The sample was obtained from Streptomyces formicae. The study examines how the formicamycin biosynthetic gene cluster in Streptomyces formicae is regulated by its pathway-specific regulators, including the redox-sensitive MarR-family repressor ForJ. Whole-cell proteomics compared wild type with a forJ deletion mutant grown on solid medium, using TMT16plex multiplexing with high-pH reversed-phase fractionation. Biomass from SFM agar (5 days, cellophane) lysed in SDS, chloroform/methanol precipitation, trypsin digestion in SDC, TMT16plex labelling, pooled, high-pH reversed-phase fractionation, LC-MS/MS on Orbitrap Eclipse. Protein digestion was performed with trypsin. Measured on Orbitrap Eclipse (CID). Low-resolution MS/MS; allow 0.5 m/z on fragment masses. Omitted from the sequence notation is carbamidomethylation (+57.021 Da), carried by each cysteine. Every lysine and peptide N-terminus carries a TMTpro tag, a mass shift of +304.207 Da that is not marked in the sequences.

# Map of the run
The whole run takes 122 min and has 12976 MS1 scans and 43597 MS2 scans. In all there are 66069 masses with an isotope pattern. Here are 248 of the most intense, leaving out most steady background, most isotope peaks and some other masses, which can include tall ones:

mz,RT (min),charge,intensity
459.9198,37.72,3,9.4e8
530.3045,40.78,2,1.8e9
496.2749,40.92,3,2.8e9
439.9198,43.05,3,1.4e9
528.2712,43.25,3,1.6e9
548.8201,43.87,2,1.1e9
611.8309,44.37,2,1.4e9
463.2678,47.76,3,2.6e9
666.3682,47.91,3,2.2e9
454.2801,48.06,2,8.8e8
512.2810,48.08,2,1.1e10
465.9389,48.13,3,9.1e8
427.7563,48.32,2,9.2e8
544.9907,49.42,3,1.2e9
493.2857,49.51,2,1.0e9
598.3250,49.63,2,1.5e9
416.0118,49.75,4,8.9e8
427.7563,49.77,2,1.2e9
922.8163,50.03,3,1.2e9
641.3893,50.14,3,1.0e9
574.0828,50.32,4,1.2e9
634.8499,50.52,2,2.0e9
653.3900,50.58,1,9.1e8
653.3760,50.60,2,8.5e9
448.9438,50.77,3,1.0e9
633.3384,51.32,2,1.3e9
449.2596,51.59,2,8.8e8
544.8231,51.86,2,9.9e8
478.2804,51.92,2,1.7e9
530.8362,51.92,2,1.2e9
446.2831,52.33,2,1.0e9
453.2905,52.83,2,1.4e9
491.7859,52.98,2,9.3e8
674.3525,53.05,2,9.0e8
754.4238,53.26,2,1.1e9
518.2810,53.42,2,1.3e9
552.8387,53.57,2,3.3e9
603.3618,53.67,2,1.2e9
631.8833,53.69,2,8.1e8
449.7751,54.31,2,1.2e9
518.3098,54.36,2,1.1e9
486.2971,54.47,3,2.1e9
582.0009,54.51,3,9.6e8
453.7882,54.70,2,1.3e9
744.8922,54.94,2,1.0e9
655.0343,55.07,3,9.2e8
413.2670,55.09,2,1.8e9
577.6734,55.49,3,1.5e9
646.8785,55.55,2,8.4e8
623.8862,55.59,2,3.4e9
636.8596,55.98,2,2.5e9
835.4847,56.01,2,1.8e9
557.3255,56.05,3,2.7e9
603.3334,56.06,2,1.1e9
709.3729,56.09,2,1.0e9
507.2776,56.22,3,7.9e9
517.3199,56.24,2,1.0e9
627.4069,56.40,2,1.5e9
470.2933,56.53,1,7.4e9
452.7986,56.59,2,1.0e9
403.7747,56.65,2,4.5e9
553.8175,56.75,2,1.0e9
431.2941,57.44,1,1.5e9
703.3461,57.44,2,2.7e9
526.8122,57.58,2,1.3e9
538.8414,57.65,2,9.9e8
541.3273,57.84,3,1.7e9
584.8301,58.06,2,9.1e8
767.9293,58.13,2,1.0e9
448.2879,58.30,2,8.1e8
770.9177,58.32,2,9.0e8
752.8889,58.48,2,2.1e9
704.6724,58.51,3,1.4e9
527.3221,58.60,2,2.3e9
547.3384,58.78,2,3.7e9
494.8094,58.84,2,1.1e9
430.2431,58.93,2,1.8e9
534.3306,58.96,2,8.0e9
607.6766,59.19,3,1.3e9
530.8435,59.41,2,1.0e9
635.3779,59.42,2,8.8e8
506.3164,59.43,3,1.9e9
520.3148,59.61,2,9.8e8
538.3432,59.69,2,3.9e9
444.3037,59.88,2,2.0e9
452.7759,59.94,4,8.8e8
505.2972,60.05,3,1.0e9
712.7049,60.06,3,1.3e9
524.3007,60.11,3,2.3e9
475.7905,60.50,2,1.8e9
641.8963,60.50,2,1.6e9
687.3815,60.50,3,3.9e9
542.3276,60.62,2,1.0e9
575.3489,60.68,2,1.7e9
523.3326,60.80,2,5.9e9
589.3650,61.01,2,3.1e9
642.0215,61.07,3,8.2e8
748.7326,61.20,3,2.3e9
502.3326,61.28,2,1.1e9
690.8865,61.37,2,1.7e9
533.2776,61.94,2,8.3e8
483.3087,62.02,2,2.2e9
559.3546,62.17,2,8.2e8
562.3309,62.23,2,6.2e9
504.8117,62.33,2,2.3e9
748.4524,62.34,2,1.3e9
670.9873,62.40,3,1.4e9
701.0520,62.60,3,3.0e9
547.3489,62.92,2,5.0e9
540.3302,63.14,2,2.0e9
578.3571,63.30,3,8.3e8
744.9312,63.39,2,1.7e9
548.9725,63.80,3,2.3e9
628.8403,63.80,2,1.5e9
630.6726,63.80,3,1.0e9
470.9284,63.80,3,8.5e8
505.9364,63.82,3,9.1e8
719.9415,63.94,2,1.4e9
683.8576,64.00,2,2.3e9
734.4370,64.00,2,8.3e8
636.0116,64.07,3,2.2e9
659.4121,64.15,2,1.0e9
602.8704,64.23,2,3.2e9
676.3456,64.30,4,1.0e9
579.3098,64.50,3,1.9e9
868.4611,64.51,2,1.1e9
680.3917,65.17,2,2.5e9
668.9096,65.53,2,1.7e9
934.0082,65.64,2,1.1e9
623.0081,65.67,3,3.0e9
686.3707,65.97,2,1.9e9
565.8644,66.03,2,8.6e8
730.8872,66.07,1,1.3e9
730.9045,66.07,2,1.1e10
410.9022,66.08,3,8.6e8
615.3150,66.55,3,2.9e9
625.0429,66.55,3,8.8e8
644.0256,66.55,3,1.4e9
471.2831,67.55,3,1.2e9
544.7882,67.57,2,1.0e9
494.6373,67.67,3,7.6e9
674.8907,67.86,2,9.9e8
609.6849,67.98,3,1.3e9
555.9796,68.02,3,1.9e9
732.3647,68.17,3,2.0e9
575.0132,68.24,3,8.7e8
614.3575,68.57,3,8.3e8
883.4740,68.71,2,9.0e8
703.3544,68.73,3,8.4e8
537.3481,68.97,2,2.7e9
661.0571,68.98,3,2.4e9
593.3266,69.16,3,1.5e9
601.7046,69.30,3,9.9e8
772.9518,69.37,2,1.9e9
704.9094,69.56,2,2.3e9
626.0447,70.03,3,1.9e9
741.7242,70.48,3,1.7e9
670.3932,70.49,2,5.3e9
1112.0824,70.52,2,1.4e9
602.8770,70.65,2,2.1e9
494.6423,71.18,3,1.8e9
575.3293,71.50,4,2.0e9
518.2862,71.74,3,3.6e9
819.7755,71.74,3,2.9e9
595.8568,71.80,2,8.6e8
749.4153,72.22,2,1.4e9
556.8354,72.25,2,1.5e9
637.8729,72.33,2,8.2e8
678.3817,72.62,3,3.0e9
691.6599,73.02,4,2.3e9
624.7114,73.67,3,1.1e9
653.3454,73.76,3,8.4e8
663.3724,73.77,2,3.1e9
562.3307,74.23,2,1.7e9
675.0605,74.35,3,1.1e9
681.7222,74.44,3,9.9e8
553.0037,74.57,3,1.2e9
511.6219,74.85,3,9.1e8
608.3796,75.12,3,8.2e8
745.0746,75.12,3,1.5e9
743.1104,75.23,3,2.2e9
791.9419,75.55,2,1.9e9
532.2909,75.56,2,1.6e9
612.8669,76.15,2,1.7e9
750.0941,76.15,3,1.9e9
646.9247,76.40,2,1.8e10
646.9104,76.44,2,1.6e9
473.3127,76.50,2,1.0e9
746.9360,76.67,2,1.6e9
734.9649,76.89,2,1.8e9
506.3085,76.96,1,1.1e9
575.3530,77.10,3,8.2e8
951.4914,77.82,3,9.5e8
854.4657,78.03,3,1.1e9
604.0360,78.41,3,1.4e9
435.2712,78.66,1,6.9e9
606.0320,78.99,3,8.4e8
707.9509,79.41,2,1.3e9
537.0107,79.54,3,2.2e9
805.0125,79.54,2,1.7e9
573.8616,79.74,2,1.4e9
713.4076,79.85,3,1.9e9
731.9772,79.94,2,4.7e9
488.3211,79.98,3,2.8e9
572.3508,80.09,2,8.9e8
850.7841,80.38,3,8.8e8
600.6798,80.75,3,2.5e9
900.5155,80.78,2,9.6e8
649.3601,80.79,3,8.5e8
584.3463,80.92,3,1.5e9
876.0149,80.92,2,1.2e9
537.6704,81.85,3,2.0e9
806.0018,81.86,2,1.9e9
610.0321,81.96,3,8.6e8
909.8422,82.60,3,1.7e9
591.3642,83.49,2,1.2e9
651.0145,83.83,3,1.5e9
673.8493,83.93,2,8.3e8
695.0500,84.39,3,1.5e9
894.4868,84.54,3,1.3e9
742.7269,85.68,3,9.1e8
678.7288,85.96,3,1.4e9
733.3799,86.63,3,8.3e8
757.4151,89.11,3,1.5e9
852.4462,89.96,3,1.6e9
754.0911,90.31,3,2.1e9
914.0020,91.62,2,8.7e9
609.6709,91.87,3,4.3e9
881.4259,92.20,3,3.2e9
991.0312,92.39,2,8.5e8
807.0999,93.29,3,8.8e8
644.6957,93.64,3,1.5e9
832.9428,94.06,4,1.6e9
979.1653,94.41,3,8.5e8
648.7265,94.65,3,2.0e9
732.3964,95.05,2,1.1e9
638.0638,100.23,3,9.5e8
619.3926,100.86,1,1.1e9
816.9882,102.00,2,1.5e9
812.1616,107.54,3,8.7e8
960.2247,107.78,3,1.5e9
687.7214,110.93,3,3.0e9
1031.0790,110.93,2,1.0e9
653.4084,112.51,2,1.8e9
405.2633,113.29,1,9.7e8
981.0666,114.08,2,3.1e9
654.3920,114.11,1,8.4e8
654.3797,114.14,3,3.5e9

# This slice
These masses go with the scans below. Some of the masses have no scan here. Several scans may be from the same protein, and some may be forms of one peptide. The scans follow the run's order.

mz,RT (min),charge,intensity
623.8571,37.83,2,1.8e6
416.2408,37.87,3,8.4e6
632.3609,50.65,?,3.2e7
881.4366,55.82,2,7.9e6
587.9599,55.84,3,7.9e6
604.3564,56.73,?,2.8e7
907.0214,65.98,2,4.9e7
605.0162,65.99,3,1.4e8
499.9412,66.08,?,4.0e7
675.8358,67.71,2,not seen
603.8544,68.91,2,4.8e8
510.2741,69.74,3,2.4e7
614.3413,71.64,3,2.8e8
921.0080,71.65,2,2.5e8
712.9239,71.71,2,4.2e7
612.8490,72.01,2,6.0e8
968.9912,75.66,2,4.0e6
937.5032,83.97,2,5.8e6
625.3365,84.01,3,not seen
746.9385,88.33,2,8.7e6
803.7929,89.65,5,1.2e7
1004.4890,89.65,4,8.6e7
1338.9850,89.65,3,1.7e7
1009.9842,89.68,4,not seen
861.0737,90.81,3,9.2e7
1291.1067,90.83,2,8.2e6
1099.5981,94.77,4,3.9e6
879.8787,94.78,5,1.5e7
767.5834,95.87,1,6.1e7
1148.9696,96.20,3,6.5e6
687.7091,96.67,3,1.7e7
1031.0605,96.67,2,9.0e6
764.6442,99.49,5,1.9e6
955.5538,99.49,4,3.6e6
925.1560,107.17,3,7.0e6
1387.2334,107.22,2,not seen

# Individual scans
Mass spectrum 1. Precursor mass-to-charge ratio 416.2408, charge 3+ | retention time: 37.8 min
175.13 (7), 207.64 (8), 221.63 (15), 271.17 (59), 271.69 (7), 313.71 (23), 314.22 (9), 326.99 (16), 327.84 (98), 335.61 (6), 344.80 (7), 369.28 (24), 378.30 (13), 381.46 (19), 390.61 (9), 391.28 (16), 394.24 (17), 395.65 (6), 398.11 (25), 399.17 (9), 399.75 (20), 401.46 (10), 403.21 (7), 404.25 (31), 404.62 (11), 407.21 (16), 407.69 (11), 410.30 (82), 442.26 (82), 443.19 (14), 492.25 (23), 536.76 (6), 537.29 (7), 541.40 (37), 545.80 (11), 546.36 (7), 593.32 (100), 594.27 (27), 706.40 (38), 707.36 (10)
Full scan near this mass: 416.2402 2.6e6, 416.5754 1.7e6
Candidates: {"HVLTTSER": "firm"}
Protein: Protein containing aminopeptidase domain (KY5_0152c, A0A291Q0F9)
Peak labels: 175.13 y1+, 391.28 y3+, 492.25 y4+, 593.32 y5+, 706.40 y6+, 403.21 y7++, 442.26 b1+, 221.63 b1++, 541.40 b2+, 271.17 b2++, 327.84 b3++, 378.30 b4++, 537.29 b7++, 344.80 y6-H2O++, 394.24 y7-H2O++, 369.28 b4-H2O++, 410.30 p-H2O+++, 443.19 b1+ iso1, 594.27 y5+ iso1, 707.36 y6+ iso1

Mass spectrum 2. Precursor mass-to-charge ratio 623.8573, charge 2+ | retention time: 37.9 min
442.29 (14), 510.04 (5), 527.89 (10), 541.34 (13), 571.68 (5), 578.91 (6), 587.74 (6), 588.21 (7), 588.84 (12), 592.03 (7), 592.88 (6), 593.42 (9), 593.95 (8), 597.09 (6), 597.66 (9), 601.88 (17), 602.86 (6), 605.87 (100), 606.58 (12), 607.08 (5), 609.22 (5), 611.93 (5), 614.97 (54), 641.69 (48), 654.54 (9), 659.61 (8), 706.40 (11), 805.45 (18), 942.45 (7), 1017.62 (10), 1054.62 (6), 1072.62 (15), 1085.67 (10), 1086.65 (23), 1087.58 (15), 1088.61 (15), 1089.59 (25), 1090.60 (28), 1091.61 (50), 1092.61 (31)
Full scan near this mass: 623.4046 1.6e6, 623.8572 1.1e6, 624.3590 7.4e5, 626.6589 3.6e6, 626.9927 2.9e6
The same neutral mass as scan 1, in a different charge state and at about the same time. Recurring here: that scan's b1+, b2+, y5+ and y6+.
Candidates: {"HVLTTSER": "firm"}
Protein: Protein containing aminopeptidase domain (KY5_0152c, A0A291Q0F9)
Peak labels: 593.42 y5+, 706.40 y6+, 805.45 y7+, 442.29 b1+, 541.34 b2+, 654.54 b3+, 1072.62 b7+, 1054.62 b7-H2O+, 614.97 p-H2O++

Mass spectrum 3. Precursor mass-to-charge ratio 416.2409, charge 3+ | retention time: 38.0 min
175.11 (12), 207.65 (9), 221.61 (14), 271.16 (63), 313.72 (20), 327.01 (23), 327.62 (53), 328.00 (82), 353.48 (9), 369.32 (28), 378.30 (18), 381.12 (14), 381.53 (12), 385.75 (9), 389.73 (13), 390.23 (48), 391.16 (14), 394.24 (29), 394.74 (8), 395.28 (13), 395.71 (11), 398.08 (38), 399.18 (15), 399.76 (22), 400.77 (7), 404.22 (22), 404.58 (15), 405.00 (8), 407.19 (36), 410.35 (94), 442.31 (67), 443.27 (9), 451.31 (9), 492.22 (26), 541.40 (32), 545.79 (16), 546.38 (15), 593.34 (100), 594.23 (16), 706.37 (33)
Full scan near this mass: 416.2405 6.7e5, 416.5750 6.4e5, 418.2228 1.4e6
Same precursor as scan 1 and at about the same time. Recurring here: that scan's b2++, b3++, b4++, y1+, y3+, y4+, y5+ and y6+.
Candidates: {"HVLTTSER": "firm"}
Protein: Protein containing aminopeptidase domain (KY5_0152c, A0A291Q0F9)
Peak labels: 175.11 y1+, 391.16 y3+, 492.22 y4+, 593.34 y5+, 706.37 y6+, 442.31 b1+, 221.61 b1++, 541.40 b2+, 271.16 b2++, 328.00 b3++, 378.30 b4++, 369.32 b4-H2O++, 410.35 p-H2O+++, 443.27 b1+ iso1, 594.23 y5+ iso1

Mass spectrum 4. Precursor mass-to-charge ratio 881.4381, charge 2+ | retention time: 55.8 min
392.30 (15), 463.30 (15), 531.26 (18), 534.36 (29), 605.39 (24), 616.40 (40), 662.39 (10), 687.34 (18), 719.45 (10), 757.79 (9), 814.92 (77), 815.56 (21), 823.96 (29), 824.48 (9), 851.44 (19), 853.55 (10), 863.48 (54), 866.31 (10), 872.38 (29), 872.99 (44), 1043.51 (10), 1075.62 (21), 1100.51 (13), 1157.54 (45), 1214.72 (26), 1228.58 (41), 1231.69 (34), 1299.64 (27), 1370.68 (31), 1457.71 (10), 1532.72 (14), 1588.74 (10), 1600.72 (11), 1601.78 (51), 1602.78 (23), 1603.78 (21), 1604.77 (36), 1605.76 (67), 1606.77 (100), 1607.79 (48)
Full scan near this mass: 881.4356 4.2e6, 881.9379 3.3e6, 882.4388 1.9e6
Candidates: {"SAAAGGCPVRPWND": "firm"}
Protein: Putative oxidoreductase (KY5_6963, A0A291QJU1)
Peak labels: 531.26 y4+, 687.34 y5+, 1043.51 y8+, 1100.51 y9+, 1157.54 y10+, 1228.58 y11+, 1299.64 y12+, 1370.68 y13+, 392.30 b1+, 463.30 b2+, 534.36 b3+, 605.39 b4+, 662.39 b5+, 719.45 b6+, 1075.62 b9+, 1231.69 b10+, 616.40 b10++, 814.92 b13++, 1214.72 b10-NH3+, 851.44 a7+, 872.38 p-H2O++

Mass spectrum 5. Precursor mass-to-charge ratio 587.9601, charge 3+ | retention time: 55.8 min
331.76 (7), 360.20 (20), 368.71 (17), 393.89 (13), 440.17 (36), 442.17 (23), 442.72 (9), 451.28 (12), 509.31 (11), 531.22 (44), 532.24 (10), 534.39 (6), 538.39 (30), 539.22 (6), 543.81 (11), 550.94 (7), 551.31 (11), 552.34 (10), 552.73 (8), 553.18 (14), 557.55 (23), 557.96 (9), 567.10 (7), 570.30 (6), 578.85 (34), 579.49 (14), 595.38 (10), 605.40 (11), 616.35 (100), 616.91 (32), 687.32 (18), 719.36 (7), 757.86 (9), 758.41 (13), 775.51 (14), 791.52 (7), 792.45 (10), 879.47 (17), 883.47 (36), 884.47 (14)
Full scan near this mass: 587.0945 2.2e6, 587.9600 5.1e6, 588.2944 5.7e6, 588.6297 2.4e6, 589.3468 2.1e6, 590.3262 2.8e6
Same neutral mass as scan 4, at another charge and at about the same time. The peaks in common include scan 4's b3+, b4+, b6+, b10++, y4+ and y5+.
Candidates: {"SAAAGGCPVRPWND": "firm"}
Protein: Putative oxidoreductase (KY5_6963, A0A291QJU1)
Peak labels: 531.22 y4+, 687.32 y5+, 393.89 y6++, 883.47 y7+, 442.17 y7++, 550.94 y9++, 579.49 y10++, 534.39 b3+, 605.40 b4+, 331.76 b5++, 719.36 b6+, 879.47 b7+, 440.17 b7++, 538.39 b9++, 616.35 b10++, 757.86 b12++, 570.30 y10-H2O++, 532.24 y4+ iso1, 884.47 y7+ iso1

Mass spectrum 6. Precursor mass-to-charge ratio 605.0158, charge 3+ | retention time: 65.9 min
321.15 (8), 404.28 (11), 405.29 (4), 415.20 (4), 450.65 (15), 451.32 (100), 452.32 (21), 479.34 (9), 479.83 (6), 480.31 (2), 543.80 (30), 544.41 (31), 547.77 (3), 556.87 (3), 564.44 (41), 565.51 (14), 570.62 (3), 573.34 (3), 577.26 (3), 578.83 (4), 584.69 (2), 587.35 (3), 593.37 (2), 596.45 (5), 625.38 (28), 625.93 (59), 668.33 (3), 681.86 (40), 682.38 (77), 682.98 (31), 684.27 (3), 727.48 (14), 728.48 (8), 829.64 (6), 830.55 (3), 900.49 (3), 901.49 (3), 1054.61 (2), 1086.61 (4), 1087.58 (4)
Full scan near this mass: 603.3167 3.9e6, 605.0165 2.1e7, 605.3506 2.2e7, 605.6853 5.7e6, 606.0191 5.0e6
Candidates: {"VPAEQAGEYIK": "firm"}
Protein: Long-chain-fatty-acid--CoA ligase (KY5_6717, A0A291QJX0)
Peak labels: 451.32 y1+, 564.44 y2+, 727.48 y3+, 556.87 y7++, 404.28 b1+, 829.64 b5+, 415.20 b5++, 900.49 b6+, 450.65 b6++, 479.34 b7++, 1086.61 b8+, 543.80 b8++, 625.38 b9++, 681.86 b10++, 544.41 a3+, 405.29 b1+ iso1, 452.32 y1+ iso1, 565.51 y2+ iso1, 728.48 y3+ iso1, 830.55 b5+ iso1

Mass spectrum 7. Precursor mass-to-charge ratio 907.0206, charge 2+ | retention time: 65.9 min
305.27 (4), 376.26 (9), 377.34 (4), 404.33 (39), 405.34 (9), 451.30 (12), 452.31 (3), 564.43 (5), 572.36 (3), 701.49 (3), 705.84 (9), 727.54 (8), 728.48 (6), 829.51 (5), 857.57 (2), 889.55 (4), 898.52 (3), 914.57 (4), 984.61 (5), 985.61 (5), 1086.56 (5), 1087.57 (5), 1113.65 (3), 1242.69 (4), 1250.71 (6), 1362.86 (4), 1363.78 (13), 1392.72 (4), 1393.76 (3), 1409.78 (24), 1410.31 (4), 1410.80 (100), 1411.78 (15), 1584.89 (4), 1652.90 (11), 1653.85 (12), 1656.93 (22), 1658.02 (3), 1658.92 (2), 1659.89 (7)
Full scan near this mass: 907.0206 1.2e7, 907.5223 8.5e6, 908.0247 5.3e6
The same neutral mass as scan 6, at another charge and at about the same time. Recurring here: that scan's b1+, b5+, b8+, y1+, y2+ and y3+.
Candidates: {"VPAEQAGEYIK": "firm"}
Protein: Long-chain-fatty-acid--CoA ligase (KY5_6717, A0A291QJX0)
Peak labels: 451.30 y1+, 564.43 y2+, 727.54 y3+, 984.61 y6+, 1409.78 y10+, 705.84 y10++, 404.33 b1+, 572.36 b3+, 701.49 b4+, 829.51 b5+, 1086.56 b8+, 1362.86 b10+, 1392.72 y10-NH3+, 376.26 a1+, 405.34 b1+ iso1, 452.31 y1+ iso1, 1393.76 y10-NH3+ iso1

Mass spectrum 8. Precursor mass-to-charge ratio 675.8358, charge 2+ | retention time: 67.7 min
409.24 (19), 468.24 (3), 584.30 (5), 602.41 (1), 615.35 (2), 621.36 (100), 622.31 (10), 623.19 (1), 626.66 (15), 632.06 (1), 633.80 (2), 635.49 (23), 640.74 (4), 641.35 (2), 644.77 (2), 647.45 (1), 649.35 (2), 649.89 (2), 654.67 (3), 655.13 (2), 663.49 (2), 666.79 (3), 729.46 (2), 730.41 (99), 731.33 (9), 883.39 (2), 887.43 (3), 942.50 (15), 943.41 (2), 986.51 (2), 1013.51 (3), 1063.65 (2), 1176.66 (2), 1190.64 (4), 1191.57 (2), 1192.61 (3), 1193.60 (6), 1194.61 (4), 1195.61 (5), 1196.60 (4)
Candidates: {"YFDPDAYR": "firm"}
Protein: Proline iminopeptidase (KY5_1937c, A0A291Q637)
Peak labels: 409.24 y3+, 621.36 y5+, 468.24 b1+, 615.35 b2+, 730.41 b3+, 942.50 b5+, 1013.51 b6+, 1176.66 b7+, 666.79 p-H2O++, 622.31 y5+ iso1, 731.33 b3+ iso1, 943.41 b5+ iso1

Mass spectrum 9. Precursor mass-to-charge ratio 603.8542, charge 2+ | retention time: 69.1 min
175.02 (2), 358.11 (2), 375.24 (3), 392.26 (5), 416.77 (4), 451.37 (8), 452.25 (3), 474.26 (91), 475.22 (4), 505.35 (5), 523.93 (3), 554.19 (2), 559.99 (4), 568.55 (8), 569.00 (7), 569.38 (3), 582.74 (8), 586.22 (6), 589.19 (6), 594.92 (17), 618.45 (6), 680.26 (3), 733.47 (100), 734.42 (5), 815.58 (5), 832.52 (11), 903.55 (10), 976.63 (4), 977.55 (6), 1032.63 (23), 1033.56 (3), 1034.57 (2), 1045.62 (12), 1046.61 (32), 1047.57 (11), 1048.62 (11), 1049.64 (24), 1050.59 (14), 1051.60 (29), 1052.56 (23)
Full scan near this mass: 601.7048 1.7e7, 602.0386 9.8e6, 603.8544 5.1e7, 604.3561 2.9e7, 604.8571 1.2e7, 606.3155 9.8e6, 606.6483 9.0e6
Candidates: {"SLLDVAER": "firm"}
Protein: Protein containing aminopeptidase domain (KY5_0152c, A0A291Q0F9)
Peak labels: 175.02 y1+, 375.24 y3+, 474.26 y4+, 589.19 y5+, 815.58 y7+, 392.26 b1+, 505.35 b2+, 618.45 b3+, 733.47 b4+, 832.52 b5+, 903.55 b6+, 1032.63 b7+, 358.11 y3-NH3+, 594.92 p-H2O++, 475.22 y4+ iso1, 734.42 b4+ iso1, 1033.56 b7+ iso1

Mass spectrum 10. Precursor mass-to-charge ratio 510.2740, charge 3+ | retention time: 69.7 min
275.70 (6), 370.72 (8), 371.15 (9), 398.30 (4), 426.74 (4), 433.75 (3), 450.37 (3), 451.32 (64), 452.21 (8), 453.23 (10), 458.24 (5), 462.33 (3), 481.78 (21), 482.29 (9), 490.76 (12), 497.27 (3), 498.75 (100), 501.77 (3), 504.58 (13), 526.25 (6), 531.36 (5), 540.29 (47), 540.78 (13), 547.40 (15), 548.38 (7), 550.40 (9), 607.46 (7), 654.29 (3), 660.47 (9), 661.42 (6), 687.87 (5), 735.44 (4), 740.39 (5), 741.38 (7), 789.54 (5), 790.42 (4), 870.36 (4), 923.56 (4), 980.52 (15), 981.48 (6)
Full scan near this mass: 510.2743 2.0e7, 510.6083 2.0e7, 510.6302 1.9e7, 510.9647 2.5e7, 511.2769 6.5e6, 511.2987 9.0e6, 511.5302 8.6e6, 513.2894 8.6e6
Candidates: {"ELLESGVHFGH": "fair"}
Protein: Small ribosomal subunit protein uS2 (rpsB, A0A291QG86), if the peptide is right
Peak labels: 497.27 y4+, 740.39 y7+, 371.15 y7++, 547.40 b2+, 660.47 b3+, 789.54 b4+, 504.58 p-H2O+++

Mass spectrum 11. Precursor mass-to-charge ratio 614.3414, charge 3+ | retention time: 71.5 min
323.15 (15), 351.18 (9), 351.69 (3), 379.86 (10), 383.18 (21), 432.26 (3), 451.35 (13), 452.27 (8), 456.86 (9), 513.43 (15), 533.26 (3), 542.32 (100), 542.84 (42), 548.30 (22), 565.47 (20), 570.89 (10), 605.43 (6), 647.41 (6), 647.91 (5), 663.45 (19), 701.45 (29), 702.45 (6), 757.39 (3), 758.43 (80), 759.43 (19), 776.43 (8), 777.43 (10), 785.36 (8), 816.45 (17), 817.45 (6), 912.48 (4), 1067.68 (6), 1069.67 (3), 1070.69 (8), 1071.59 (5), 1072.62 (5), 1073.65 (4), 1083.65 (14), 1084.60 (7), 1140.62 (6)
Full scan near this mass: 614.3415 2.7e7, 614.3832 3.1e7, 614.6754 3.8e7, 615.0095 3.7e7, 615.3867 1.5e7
Candidates: {"DGAPLPGLDPTASAVR": "good"}
Protein: Phosphodiester glycosidase domain-containing protein (KY5_0768, A0A291Q2S0)
Peak labels: 432.26 y4+, 701.45 y7+, 351.18 y7++, 816.45 y8+, 1083.65 y11+, 542.32 y11++, 647.41 y13++, 548.30 b3+, 758.43 b5+, 379.86 b5++, 912.48 b7+, 513.43 b8++, 1140.62 b9+, 570.89 b9++, 759.43 b5+ iso1, 817.45 y8+ iso1, 1084.60 y11+ iso1

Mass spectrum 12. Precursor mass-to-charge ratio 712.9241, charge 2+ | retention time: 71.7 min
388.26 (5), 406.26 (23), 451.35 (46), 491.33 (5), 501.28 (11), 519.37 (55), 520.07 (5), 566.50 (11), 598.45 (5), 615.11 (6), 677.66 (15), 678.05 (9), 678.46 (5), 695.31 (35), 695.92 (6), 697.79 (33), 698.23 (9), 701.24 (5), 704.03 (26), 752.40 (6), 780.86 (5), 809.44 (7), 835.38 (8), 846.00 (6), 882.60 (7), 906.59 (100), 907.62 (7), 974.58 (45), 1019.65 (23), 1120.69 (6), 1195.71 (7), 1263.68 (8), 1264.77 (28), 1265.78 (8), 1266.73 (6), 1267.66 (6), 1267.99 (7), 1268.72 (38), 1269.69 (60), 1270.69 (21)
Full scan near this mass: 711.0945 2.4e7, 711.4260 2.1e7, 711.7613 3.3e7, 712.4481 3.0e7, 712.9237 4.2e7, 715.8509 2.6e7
Candidates: {"TLPGWDK": "firm"}
Protein: Secreted protein (KY5_4655c, A0A291QDY8)
Peak labels: 451.35 y1+, 566.50 y2+, 752.40 y3+, 809.44 y4+, 906.59 y5+, 1019.65 y6+, 406.26 b1+, 519.37 b2+, 974.58 b6+, 598.45 b3-H2O+, 491.33 a2+, 501.28 b2-H2O+ or y6-H2O++, 704.03 p-H2O++, 907.62 y5+ iso1

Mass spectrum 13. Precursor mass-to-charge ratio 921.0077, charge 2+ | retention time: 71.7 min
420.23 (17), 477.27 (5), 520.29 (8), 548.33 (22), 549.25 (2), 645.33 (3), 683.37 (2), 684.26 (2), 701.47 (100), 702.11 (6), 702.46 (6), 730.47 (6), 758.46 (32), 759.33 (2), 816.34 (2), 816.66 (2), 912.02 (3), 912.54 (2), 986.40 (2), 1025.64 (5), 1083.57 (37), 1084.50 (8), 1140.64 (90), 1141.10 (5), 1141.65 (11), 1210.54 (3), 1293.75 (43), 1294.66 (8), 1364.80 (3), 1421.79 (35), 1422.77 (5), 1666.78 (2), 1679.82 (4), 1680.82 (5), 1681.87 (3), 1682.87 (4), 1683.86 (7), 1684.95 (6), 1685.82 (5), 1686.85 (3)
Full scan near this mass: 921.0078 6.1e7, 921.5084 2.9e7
The same neutral mass as scan 11, at another charge and at about the same time. Shared peaks include that scan's b3+, b5+, b9+, y7+ and y11+.
Candidates: {"DGAPLPGLDPTASAVR": "firm"}
Protein: Phosphodiester glycosidase domain-containing protein (KY5_0768, A0A291Q2S0)
Peak labels: 701.47 y7+, 986.40 y10+, 1083.57 y11+, 1293.75 y13+, 1364.80 y14+, 1421.79 y15+, 420.23 b1+, 477.27 b2+, 548.33 b3+, 645.33 b4+, 758.46 b5+, 1025.64 b8+, 1140.64 b9+, 1666.78 b15+, 683.37 y7-H2O+, 520.29 a3+, 730.47 a5+, 912.02 p-H2O++, 549.25 b3+ iso1, 759.33 b5+ iso1, 1084.50 y11+ iso1, 1294.66 y13+ iso1, 1422.77 y15+ iso1

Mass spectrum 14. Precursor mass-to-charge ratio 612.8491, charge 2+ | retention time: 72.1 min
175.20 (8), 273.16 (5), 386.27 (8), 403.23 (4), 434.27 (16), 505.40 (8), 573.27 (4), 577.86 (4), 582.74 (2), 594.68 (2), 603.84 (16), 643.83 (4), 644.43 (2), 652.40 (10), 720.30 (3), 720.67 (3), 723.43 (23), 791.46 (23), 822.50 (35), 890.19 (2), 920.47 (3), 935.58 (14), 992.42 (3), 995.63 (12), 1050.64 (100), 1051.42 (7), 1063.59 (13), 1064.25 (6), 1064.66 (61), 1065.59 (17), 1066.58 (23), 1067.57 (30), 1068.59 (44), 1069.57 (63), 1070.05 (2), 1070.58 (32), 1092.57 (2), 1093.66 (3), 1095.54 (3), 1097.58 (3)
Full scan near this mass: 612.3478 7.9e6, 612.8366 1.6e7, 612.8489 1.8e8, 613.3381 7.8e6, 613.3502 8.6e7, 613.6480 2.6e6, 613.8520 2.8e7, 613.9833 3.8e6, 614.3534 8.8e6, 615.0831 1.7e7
Candidates: {"EAFAVLDR": "firm"}
Protein: Protein containing aminopeptidase domain (KY5_0152c, A0A291Q0F9)
Peak labels: 175.20 y1+, 403.23 y3+, 573.27 y5+, 720.30 y6+, 791.46 y7+, 434.27 b1+, 505.40 b2+, 652.40 b3+, 723.43 b4+, 822.50 b5+, 935.58 b6+, 1050.64 b7+, 273.16 y2-NH3+, 386.27 y3-NH3+, 603.84 p-H2O++

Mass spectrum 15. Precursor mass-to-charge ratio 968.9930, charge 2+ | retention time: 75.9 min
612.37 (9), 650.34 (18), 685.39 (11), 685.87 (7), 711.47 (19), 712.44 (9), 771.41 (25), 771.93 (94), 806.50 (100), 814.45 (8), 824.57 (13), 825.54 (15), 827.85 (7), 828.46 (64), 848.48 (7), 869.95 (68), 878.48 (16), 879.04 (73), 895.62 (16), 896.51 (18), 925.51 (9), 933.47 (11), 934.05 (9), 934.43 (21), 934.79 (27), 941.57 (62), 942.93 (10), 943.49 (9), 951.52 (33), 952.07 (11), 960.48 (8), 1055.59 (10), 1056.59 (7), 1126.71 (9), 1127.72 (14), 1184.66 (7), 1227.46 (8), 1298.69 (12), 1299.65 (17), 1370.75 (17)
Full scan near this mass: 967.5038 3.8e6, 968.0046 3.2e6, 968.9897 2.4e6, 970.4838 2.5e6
Candidates: {"HGLVLACAGDAGDLTY": "firm"}
Protein: Protein containing aminopeptidase domain (KY5_0152c, A0A291Q0F9)
Peak labels: 612.37 b3+, 711.47 b4+, 824.57 b5+, 895.62 b6+, 1055.59 b7+, 1126.71 b8+, 1298.69 b10+, 685.39 b11++, 827.85 b14++, 806.50 b5-H2O+, 878.48 b15++ or b6-NH3+, 712.44 b4+ iso1, 1056.59 b7+ iso1

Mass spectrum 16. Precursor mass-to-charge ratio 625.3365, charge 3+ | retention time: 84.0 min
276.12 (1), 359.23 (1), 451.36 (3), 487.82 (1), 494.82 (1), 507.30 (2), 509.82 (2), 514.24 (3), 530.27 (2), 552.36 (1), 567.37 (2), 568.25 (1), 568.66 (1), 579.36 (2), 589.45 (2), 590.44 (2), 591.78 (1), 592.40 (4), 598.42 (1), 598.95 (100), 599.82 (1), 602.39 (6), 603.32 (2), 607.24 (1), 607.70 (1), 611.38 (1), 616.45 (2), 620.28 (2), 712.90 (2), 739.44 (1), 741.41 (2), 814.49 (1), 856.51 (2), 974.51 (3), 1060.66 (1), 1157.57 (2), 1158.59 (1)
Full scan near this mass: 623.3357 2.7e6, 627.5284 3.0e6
Candidates: {"DSLPPGFDLPLQDR": "good"}
Protein: Geranylgeranyl diphosphate reductase (KY5_0867c, A0A291Q323)
Peak labels: 1157.57 y10+, 579.36 y10++, 507.30 b2+, 509.82 b7++, 567.37 b8++, 514.24 y4-NH3+, 602.39 b3-H2O+, 592.40 a3+, 603.32 b3-H2O+ iso1, 1158.59 y10+ iso1

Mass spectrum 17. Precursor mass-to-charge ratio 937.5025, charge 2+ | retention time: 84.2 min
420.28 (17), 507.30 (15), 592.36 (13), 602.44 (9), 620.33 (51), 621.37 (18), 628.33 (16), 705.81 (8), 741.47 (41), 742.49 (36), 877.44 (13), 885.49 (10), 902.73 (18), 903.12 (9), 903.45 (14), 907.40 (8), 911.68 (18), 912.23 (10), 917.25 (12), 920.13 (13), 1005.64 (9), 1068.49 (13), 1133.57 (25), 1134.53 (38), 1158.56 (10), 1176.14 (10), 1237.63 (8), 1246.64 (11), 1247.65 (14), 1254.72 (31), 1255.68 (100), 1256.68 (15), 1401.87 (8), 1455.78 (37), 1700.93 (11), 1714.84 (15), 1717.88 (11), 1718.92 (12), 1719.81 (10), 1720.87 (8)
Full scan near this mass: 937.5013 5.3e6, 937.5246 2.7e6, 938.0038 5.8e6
Candidates: {"DSLPPGFDLPLQDR": "good"}
Protein: Geranylgeranyl diphosphate reductase (KY5_0867c, A0A291Q323)
Peak labels: 628.33 y5+, 741.47 y6+, 1254.72 y11+, 420.28 b1+, 507.30 b2+, 620.33 b3+, 1133.57 b8+, 1246.64 b9+, 1237.63 y11-NH3+, 602.44 b3-H2O+, 592.36 a3+, 621.37 b3+ iso1

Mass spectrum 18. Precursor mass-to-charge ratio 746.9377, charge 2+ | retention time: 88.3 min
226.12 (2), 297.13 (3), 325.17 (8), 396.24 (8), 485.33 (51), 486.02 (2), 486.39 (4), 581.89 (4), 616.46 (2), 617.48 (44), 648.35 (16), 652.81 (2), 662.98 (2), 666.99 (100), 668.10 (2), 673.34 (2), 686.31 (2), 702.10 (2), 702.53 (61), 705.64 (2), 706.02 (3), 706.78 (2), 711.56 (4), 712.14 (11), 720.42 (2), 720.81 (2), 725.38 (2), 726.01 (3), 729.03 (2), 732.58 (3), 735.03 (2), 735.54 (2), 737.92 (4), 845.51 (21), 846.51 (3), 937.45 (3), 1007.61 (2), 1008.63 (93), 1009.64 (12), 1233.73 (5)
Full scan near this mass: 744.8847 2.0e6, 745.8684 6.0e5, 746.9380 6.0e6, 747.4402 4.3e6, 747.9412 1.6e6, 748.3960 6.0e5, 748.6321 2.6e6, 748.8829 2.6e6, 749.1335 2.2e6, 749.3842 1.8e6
Candidates: {"TGVGLLYPGAVAA": "good"}
Protein: Phosphodiester glycosidase domain-containing protein (KY5_0768, A0A291Q2S0)
Peak labels: 485.33 y6+, 648.35 y7+, 732.58 b5+, 845.51 b6+, 1008.63 b7+, 1233.73 b10+, 737.92 p-H2O++, 846.51 b6+ iso1, 1009.64 b7+ iso1

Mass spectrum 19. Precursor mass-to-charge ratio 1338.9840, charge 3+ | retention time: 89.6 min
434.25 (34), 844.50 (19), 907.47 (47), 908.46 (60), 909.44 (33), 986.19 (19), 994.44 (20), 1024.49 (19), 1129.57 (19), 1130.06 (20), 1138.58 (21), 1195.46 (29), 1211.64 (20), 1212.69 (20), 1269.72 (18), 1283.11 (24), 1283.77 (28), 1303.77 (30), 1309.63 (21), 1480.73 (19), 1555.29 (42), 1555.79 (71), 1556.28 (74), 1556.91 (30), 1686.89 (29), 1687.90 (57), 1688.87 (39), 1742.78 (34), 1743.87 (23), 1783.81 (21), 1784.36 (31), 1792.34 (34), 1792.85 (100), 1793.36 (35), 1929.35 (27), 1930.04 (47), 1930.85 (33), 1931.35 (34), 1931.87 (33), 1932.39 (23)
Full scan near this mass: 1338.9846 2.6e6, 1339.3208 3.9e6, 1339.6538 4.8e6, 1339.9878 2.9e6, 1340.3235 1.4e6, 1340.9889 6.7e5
Candidates: {"EPCTDSPLFQFDQVVCTPHLGASTDEAQEK": "good"}
Protein: D-3-phosphoglycerate dehydrogenase (KY5_5674, A0A291QGG2)
Peak labels: 908.46 y5+, 1211.64 y8+, 1686.89 y13+, 1024.49 y16++, 1195.46 y19++, 1742.78 y28++, 434.25 b1+, 907.47 b5+, 994.44 b6+, 909.44 y5+ iso1

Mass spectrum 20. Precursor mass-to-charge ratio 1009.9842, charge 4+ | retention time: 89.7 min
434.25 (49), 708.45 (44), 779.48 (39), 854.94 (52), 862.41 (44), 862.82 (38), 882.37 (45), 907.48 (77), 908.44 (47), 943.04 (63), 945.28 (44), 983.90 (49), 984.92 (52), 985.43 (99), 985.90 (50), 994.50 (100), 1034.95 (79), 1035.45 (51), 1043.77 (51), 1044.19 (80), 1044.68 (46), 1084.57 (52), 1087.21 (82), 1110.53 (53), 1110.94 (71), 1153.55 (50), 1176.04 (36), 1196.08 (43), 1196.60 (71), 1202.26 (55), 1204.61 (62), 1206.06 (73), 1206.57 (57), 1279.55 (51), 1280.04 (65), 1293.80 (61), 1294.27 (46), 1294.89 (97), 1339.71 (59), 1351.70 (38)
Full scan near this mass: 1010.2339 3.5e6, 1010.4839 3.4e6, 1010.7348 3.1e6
Candidates: {"EPCTDSPLFQFDQVVCTPHLGASTDEAQEK with a sodium ion in place of a proton (+21.982 Da); the site is not settled": "tentative"}
Protein: D-3-phosphoglycerate dehydrogenase (KY5_5674, A0A291QGG2), if the peptide is right
Peak labels: 708.45 y3+, 779.48 y4+, 985.43 y15++, 1035.45 y16++, 1084.57 y17++, 1206.06 y19++, 1280.04 y20++, 945.28 y22+++, 1202.26 y29+++, 434.25 b1+, 907.48 b5+, 994.50 b6+, 1204.61 b8+, 1351.70 b9+

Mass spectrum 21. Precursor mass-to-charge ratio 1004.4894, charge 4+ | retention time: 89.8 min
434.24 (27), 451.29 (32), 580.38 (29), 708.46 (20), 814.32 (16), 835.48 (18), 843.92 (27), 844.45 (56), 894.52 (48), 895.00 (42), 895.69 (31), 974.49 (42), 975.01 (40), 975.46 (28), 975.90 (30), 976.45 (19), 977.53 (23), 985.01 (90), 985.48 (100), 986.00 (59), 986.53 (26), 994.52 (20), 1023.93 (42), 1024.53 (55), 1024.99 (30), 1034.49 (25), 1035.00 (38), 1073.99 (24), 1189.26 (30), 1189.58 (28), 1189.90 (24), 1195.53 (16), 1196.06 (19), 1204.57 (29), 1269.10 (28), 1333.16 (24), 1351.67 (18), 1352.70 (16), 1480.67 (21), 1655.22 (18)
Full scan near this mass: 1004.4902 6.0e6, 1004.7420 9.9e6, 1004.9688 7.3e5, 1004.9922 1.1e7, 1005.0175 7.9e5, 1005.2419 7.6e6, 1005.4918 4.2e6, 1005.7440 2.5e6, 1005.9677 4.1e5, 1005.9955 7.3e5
The same neutral mass as scan 19, at another charge and at about the same time. Shared peaks include scan 19's b1+, b6+ and y19++.
Candidates: {"EPCTDSPLFQFDQVVCTPHLGASTDEAQEK": "firm"}
Protein: D-3-phosphoglycerate dehydrogenase (KY5_5674, A0A291QGG2)
Peak labels: 451.29 y1+, 580.38 y2+, 708.46 y3+, 843.92 y13++, 894.52 y14++, 974.49 y15++, 1023.93 y16++, 1073.99 y17++, 1195.53 y19++, 1269.10 y20++, 434.24 b1+, 994.52 b6+, 1204.57 b8+, 1351.67 b9+, 985.01 b14++, 1035.00 b15++, 1352.70 b9+ iso1

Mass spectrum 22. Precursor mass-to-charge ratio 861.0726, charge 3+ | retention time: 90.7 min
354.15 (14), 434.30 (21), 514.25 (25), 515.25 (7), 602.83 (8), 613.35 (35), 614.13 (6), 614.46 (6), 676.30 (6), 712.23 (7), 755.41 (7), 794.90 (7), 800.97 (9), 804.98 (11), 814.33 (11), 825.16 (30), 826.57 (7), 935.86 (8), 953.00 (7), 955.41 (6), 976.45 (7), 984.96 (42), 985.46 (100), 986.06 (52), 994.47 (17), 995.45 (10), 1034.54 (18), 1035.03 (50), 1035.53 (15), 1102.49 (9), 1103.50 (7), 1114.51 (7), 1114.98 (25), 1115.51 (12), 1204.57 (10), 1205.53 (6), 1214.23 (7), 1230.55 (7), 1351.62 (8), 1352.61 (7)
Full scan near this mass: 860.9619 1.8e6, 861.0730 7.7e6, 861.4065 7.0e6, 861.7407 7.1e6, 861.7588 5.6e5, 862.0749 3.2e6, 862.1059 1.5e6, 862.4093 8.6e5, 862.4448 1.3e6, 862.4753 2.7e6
Relative to scan 21, the neutral mass is about 1433.73 Da lighter. Shared peaks include scan 21's b1+, b6+, b8+, b9+, b14++ and b15++.
Candidates: {"EPCTDSPLFQFDQVVCTPH": "firm"}
Protein: D-3-phosphoglycerate dehydrogenase (KY5_5674, A0A291QGG2)
Peak labels: 354.15 y3+, 514.25 y4+, 613.35 y5+, 712.23 y6+, 955.41 y8+, 1102.49 y9+, 1230.55 y10+, 434.30 b1+, 994.47 b6+, 1204.57 b8+, 602.83 b8++, 1351.62 b9+, 676.30 b9++, 814.33 b11++, 985.46 b14++, 1034.54 b15++, 1114.98 b16++, 804.98 b11-H2O++, 515.25 y4+ iso1, 995.45 b6+ iso1, 1103.50 y9+ iso1, 1205.53 b8+ iso1, 1352.61 b9+ iso1

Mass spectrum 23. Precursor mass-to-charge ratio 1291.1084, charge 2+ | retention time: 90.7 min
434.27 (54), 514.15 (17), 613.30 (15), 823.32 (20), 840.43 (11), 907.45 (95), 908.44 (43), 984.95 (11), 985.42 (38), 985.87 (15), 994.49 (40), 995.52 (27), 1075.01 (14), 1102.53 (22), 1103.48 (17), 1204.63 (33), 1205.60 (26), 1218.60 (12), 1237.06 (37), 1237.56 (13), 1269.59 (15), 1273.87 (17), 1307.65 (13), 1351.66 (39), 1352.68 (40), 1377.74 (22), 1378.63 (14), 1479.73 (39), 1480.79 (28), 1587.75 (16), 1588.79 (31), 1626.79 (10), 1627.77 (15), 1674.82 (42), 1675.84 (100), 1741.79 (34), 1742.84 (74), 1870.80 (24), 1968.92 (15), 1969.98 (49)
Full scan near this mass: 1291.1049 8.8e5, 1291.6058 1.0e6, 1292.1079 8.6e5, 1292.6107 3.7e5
The same neutral mass as scan 22, at another charge and at about the same time. Recurring here: scan 22's b1+, b6+, b8+, b9+, y4+, y5+ and y9+.
Candidates: {"EPCTDSPLFQFDQVVCTPH": "firm"}
Protein: D-3-phosphoglycerate dehydrogenase (KY5_5674, A0A291QGG2)
Peak labels: 514.15 y4+, 613.30 y5+, 840.43 y7+, 1102.53 y9+, 1377.74 y11+, 1587.75 y13+, 1674.82 y14+, 434.27 b1+, 907.45 b5+, 994.49 b6+, 1204.63 b8+, 1351.66 b9+, 1479.73 b10+, 1626.79 b11+, 1741.79 b12+, 1968.92 b14+, 823.32 y7-NH3+, 908.44 b5+ iso1, 995.52 b6+ iso1, 1103.48 y9+ iso1, 1205.60 b8+ iso1, 1352.68 b9+ iso1, 1378.63 y11+ iso1, 1480.79 b10+ iso1

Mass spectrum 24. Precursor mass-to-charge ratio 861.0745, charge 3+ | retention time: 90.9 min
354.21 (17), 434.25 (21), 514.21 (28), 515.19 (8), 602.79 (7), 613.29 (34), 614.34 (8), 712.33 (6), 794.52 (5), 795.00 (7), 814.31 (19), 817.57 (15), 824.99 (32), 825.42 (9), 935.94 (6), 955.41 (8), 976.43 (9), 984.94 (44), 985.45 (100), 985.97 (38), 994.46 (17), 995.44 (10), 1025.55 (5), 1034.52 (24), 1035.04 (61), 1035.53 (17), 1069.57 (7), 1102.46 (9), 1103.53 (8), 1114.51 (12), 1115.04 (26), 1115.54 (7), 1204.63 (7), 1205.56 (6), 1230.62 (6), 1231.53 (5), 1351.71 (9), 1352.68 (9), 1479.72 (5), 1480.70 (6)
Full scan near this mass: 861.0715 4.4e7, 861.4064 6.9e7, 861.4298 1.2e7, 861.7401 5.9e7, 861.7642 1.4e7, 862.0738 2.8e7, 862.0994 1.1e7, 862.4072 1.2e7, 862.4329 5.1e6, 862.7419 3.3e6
The same neutral mass as scan 23, in a different charge state and at about the same time. Shared peaks include scan 23's b1+, b6+, b8+, b9+, b10+, y4+, y5+ and y9+.
Candidates: {"EPCTDSPLFQFDQVVCTPH": "firm"}
Protein: D-3-phosphoglycerate dehydrogenase (KY5_5674, A0A291QGG2)
Peak labels: 354.21 y3+, 514.21 y4+, 613.29 y5+, 712.33 y6+, 955.41 y8+, 1102.46 y9+, 1230.62 y10+, 794.52 y13++, 434.25 b1+, 994.46 b6+, 1204.63 b8+, 602.79 b8++, 1351.71 b9+, 1479.72 b10+, 814.31 b11++, 985.45 b14++, 1034.52 b15++, 1114.51 b16++, 1025.55 b15-H2O++, 515.19 y4+ iso1, 614.34 y5+ iso1, 995.44 b6+ iso1, 1205.56 b8+ iso1, 1231.53 y10+ iso1, 1352.68 b9+ iso1, 1480.70 b10+ iso1

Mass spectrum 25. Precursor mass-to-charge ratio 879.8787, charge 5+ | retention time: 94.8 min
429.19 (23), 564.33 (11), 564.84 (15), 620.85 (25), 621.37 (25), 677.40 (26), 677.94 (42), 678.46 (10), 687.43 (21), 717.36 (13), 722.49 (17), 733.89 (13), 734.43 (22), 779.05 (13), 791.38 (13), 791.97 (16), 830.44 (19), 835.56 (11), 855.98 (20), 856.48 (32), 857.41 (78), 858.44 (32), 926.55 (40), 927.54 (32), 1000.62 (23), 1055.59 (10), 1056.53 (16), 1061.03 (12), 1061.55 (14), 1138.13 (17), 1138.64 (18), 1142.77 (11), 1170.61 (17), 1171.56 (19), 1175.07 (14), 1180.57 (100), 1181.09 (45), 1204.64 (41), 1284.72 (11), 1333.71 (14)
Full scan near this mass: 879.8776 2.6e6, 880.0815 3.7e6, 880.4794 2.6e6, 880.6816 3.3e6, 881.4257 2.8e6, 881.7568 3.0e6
Candidates: {"KLNIPVVAILDTNCDPDEVDYKIPGNDDAIR": "good"}
Protein: Small ribosomal subunit protein uS2 (rpsB, A0A291QG86)
Peak labels: 857.41 y8+, 429.19 y8++, 1061.03 y16++, 687.43 b7++, 722.49 b8++, 779.05 b9++, 835.56 b10++, 1000.62 b13++, 1138.13 b15++, 1142.77 b22+++, 1180.57 b23+++, 858.44 y8+ iso1

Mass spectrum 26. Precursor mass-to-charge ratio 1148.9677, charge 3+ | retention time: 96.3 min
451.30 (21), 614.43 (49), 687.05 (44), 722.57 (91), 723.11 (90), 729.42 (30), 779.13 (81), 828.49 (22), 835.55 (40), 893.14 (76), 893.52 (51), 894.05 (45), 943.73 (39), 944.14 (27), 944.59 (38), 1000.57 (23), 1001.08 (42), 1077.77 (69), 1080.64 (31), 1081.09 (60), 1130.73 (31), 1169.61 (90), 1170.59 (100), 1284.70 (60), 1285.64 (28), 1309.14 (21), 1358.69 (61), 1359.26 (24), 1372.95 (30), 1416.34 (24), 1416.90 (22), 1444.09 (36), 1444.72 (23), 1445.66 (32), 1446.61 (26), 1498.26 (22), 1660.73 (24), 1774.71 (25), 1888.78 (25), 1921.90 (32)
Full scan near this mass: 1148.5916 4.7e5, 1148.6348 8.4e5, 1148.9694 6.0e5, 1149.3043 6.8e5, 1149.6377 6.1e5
Candidates: unknown

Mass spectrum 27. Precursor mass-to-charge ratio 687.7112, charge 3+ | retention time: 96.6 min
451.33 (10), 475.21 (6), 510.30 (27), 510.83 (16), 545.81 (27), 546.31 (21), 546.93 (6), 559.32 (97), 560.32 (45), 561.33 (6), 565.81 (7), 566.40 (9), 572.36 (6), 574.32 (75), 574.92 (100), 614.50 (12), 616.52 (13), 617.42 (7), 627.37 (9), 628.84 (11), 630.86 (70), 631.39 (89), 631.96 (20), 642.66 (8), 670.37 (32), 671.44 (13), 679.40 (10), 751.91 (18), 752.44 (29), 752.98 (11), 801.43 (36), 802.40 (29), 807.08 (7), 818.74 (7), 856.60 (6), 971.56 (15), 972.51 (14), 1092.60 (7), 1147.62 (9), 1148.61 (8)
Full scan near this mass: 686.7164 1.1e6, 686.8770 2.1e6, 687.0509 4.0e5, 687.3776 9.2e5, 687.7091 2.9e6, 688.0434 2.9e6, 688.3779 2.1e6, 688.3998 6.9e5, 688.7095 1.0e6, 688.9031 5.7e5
Candidates: {"VLVCGDAAGLLEPWTR": "good"}
Protein: Geranylgeranyl diphosphate reductase (KY5_0867c, A0A291Q323)
Peak labels: 559.32 y4+, 801.43 y6+, 971.56 y8+, 616.52 b3+, 545.81 b8++, 1147.62 b9+, 574.32 b9++, 630.86 b10++, 751.91 b12++, 670.37 y5-H2O+, 560.32 y4+ iso1, 617.42 b3+ iso1, 671.44 y5-H2O+ iso1, 1148.61 b9+ iso1

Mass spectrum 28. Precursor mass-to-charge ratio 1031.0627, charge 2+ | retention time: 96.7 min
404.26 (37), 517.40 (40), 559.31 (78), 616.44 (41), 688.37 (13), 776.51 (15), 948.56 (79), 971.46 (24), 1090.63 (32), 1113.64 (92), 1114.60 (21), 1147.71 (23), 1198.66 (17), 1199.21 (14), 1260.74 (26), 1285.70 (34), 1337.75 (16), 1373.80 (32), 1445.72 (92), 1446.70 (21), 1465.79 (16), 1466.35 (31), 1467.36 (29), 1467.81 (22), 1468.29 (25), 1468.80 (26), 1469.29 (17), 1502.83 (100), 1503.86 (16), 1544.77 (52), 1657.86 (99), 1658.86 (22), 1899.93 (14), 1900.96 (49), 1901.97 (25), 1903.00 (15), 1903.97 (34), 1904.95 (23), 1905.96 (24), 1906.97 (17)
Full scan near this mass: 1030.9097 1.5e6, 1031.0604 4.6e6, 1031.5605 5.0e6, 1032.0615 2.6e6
The same neutral mass as scan 27, in a different charge state and at about the same time. The peaks in common include that scan's b3+, b9+, y4+ and y8+.
Candidates: {"VLVCGDAAGLLEPWTR": "firm"}
Protein: Geranylgeranyl diphosphate reductase (KY5_0867c, A0A291Q323)
Peak labels: 559.31 y4+, 688.37 y5+, 971.46 y8+, 1113.64 y10+, 1285.70 y12+, 1445.72 y13+, 1544.77 y14+, 1657.86 y15+, 404.26 b1+, 517.40 b2+, 616.44 b3+, 776.51 b4+, 948.56 b6+, 1090.63 b8+, 1147.71 b9+, 1260.74 b10+, 1373.80 b11+, 1502.83 b12+, 1114.60 y10+ iso1, 1446.70 y13+ iso1, 1503.86 b12+ iso1, 1658.86 y15+ iso1

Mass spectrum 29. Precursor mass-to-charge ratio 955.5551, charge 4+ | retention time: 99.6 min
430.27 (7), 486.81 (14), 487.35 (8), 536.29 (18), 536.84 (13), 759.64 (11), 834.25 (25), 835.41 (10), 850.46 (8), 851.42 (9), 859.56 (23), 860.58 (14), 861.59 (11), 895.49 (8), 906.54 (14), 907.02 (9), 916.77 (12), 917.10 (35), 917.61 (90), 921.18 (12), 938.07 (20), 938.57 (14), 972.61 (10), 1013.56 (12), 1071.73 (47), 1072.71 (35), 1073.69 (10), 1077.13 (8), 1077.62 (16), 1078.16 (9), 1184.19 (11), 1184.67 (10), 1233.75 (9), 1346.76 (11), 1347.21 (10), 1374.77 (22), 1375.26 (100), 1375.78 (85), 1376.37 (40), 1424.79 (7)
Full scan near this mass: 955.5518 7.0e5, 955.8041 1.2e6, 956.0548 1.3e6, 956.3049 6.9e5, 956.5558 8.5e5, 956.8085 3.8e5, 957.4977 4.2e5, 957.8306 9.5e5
Candidates: {"LALAGELVPDAVNVQGGVIAEDVRPGLPLAEK": "good"}
Protein: D-3-phosphoglycerate dehydrogenase (KY5_5674, A0A291QGG2)
Peak labels: 850.46 y13++, 906.54 y14++, 1077.13 y18++, 1375.26 y24++, 917.10 y24+++, 1424.79 y25++, 859.56 b6+, 430.27 b6++, 972.61 b7+, 1071.73 b8+, 834.25 b14++, 917.61 b16-H2O++, 1013.56 y17++ or y7-H2O+, 860.58 b6+ iso1, 1072.71 b8+ iso1

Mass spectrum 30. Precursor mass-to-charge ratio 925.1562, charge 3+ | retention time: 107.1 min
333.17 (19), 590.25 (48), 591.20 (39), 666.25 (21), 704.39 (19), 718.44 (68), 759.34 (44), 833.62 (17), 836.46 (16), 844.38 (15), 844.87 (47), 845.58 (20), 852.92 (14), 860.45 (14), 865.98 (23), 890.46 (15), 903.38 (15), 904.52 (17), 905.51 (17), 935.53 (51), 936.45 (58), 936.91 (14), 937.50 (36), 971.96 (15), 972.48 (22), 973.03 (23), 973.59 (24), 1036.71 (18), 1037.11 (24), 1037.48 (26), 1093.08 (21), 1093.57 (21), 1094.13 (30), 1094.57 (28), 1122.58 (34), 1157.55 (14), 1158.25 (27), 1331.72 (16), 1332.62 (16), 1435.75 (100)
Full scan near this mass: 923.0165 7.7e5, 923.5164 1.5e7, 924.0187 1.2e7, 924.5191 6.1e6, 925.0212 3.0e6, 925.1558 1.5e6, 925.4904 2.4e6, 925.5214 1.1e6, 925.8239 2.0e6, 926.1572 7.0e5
Candidates: {"TVDDTVPQAVLNELAAEIGAESAR": "good"}
Protein: D-3-phosphoglycerate dehydrogenase (KY5_5674, A0A291QGG2)
Peak labels: 333.17 y3+, 590.25 y6+, 903.38 y9+, 836.46 b5+, 935.53 b6+, 844.38 b13++, 936.45 b15++, 971.96 b16++, 1093.08 b18++

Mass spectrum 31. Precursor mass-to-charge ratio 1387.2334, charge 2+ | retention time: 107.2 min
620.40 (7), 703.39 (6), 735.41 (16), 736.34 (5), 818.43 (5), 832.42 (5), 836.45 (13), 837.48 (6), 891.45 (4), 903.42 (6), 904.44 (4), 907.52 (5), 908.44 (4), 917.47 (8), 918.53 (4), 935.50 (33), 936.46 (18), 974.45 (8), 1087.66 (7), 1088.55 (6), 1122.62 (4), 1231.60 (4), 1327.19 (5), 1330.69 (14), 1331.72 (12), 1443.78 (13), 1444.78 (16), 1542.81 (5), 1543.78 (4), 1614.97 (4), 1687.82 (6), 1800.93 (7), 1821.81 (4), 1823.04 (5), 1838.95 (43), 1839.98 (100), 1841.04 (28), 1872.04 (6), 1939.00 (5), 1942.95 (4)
Same neutral mass as scan 30, in a different charge state and at about the same time. The peaks in common include scan 30's b5+, b6+ and y9+.
Candidates: {"TVDDTVPQAVLNELAAEIGAESAR": "firm"}
Protein: D-3-phosphoglycerate dehydrogenase (KY5_5674, A0A291QGG2)
Peak labels: 703.39 y7+, 832.42 y8+, 903.42 y9+, 974.45 y10+, 1087.66 y11+, 1542.81 y15+, 1838.95 y18+, 620.40 b3+, 735.41 b4+, 836.45 b5+, 935.50 b6+, 1231.60 b9+, 818.43 b5-H2O+, 917.47 b6-H2O+, 907.52 a6+, 1330.69 y13+ or b10+, 1443.78 y14+ or b11+, 736.34 b4+ iso1, 837.48 b5+ iso1, 904.44 y9+ iso1, 936.46 b6+ iso1, 1088.55 y11+ iso1, 1543.78 y15+ iso1

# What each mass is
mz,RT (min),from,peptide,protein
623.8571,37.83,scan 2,HVLTTSER,Protein containing aminopeptidase domain (A0A291Q0F9)
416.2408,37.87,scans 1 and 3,HVLTTSER,Protein containing aminopeptidase domain (A0A291Q0F9)
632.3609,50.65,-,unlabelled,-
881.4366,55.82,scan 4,SAAAGGCPVRPWND,Putative oxidoreductase (A0A291QJU1)
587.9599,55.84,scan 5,SAAAGGCPVRPWND,Putative oxidoreductase (A0A291QJU1)
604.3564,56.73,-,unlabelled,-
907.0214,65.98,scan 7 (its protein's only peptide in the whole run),VPAEQAGEYIK,Long-chain-fatty-acid--CoA ligase (A0A291QJX0) (rests on one peptide)
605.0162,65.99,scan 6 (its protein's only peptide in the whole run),VPAEQAGEYIK,Long-chain-fatty-acid--CoA ligase (A0A291QJX0) (rests on one peptide)
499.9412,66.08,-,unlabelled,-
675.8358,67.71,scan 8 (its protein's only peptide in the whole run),YFDPDAYR,Proline iminopeptidase (A0A291Q637) (rests on one peptide)
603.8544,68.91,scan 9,SLLDVAER,Protein containing aminopeptidase domain (A0A291Q0F9)
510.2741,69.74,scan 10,ELLESGVHFGH (uncertain),"rpsB, if the peptide is right"
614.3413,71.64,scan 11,DGAPLPGLDPTASAVR,Phosphodiester glycosidase domain-containing protein (A0A291Q2S0)
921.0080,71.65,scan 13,DGAPLPGLDPTASAVR,Phosphodiester glycosidase domain-containing protein (A0A291Q2S0)
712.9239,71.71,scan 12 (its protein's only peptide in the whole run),TLPGWDK,Secreted protein (A0A291QDY8) (rests on one peptide)
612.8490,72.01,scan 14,EAFAVLDR,Protein containing aminopeptidase domain (A0A291Q0F9)
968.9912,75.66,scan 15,HGLVLACAGDAGDLTY,Protein containing aminopeptidase domain (A0A291Q0F9)
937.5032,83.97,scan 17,DSLPPGFDLPLQDR,Geranylgeranyl diphosphate reductase (A0A291Q323)
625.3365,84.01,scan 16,DSLPPGFDLPLQDR,Geranylgeranyl diphosphate reductase (A0A291Q323)
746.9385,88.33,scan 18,TGVGLLYPGAVAA,Phosphodiester glycosidase domain-containing protein (A0A291Q2S0)
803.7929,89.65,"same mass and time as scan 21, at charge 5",EPCTDSPLFQFDQVVCTPHLGASTDEAQEK,D-3-phosphoglycerate dehydrogenase (A0A291QGG2)
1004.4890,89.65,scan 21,EPCTDSPLFQFDQVVCTPHLGASTDEAQEK,D-3-phosphoglycerate dehydrogenase (A0A291QGG2)
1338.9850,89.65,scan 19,EPCTDSPLFQFDQVVCTPHLGASTDEAQEK,D-3-phosphoglycerate dehydrogenase (A0A291QGG2)
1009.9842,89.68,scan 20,"EPCTDSPLFQFDQVVCTPHLGASTDEAQEK plus a sodium ion in place of a proton (+21.982 Da), site not determined (only a guess)","D-3-phosphoglycerate dehydrogenase (A0A291QGG2), if the peptide is right"
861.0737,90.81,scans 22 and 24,EPCTDSPLFQFDQVVCTPH,D-3-phosphoglycerate dehydrogenase (A0A291QGG2)
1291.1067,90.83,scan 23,EPCTDSPLFQFDQVVCTPH,D-3-phosphoglycerate dehydrogenase (A0A291QGG2)
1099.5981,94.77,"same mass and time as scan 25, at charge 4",KLNIPVVAILDTNCDPDEVDYKIPGNDDAIR,rpsB
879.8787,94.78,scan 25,KLNIPVVAILDTNCDPDEVDYKIPGNDDAIR,rpsB
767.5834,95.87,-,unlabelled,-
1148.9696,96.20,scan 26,unlabelled,-
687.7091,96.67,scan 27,VLVCGDAAGLLEPWTR,Geranylgeranyl diphosphate reductase (A0A291Q323)
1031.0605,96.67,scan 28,VLVCGDAAGLLEPWTR,Geranylgeranyl diphosphate reductase (A0A291Q323)
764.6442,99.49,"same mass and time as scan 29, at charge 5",LALAGELVPDAVNVQGGVIAEDVRPGLPLAEK,D-3-phosphoglycerate dehydrogenase (A0A291QGG2)
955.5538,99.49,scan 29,LALAGELVPDAVNVQGGVIAEDVRPGLPLAEK,D-3-phosphoglycerate dehydrogenase (A0A291QGG2)
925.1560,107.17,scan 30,TVDDTVPQAVLNELAAEIGAESAR,D-3-phosphoglycerate dehydrogenase (A0A291QGG2)
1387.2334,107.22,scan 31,TVDDTVPQAVLNELAAEIGAESAR,D-3-phosphoglycerate dehydrogenase (A0A291QGG2)

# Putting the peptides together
- Scans 1, 2, 3, 9, 14 and 15: 4 peptides of Protein containing aminopeptidase domain (KY5_0152c, A0A291Q0F9). These scans cover residues 236-251, 267-274, 338-345 and 394-401 of its 424 residues.
- Scans 11, 13 and 18: 2 peptides of Phosphodiester glycosidase domain-containing protein (KY5_0768, A0A291Q2S0). These scans cover residues 87-99 and 319-334 of its 430 residues.
- Scans 16, 17, 27 and 28: 2 peptides of Geranylgeranyl diphosphate reductase (KY5_0867c, A0A291Q323). These scans cover residues 63-76 and 277-292 of its 400 residues.
- Scans 19, 21, 22, 23, 24, 29, 30 and 31: 4 peptides of D-3-phosphoglycerate dehydrogenase (KY5_5674, A0A291QGG2). These scans cover residues 266-295, 306-337 and 505-528 of its 534 residues. Scan 20 may belong here too.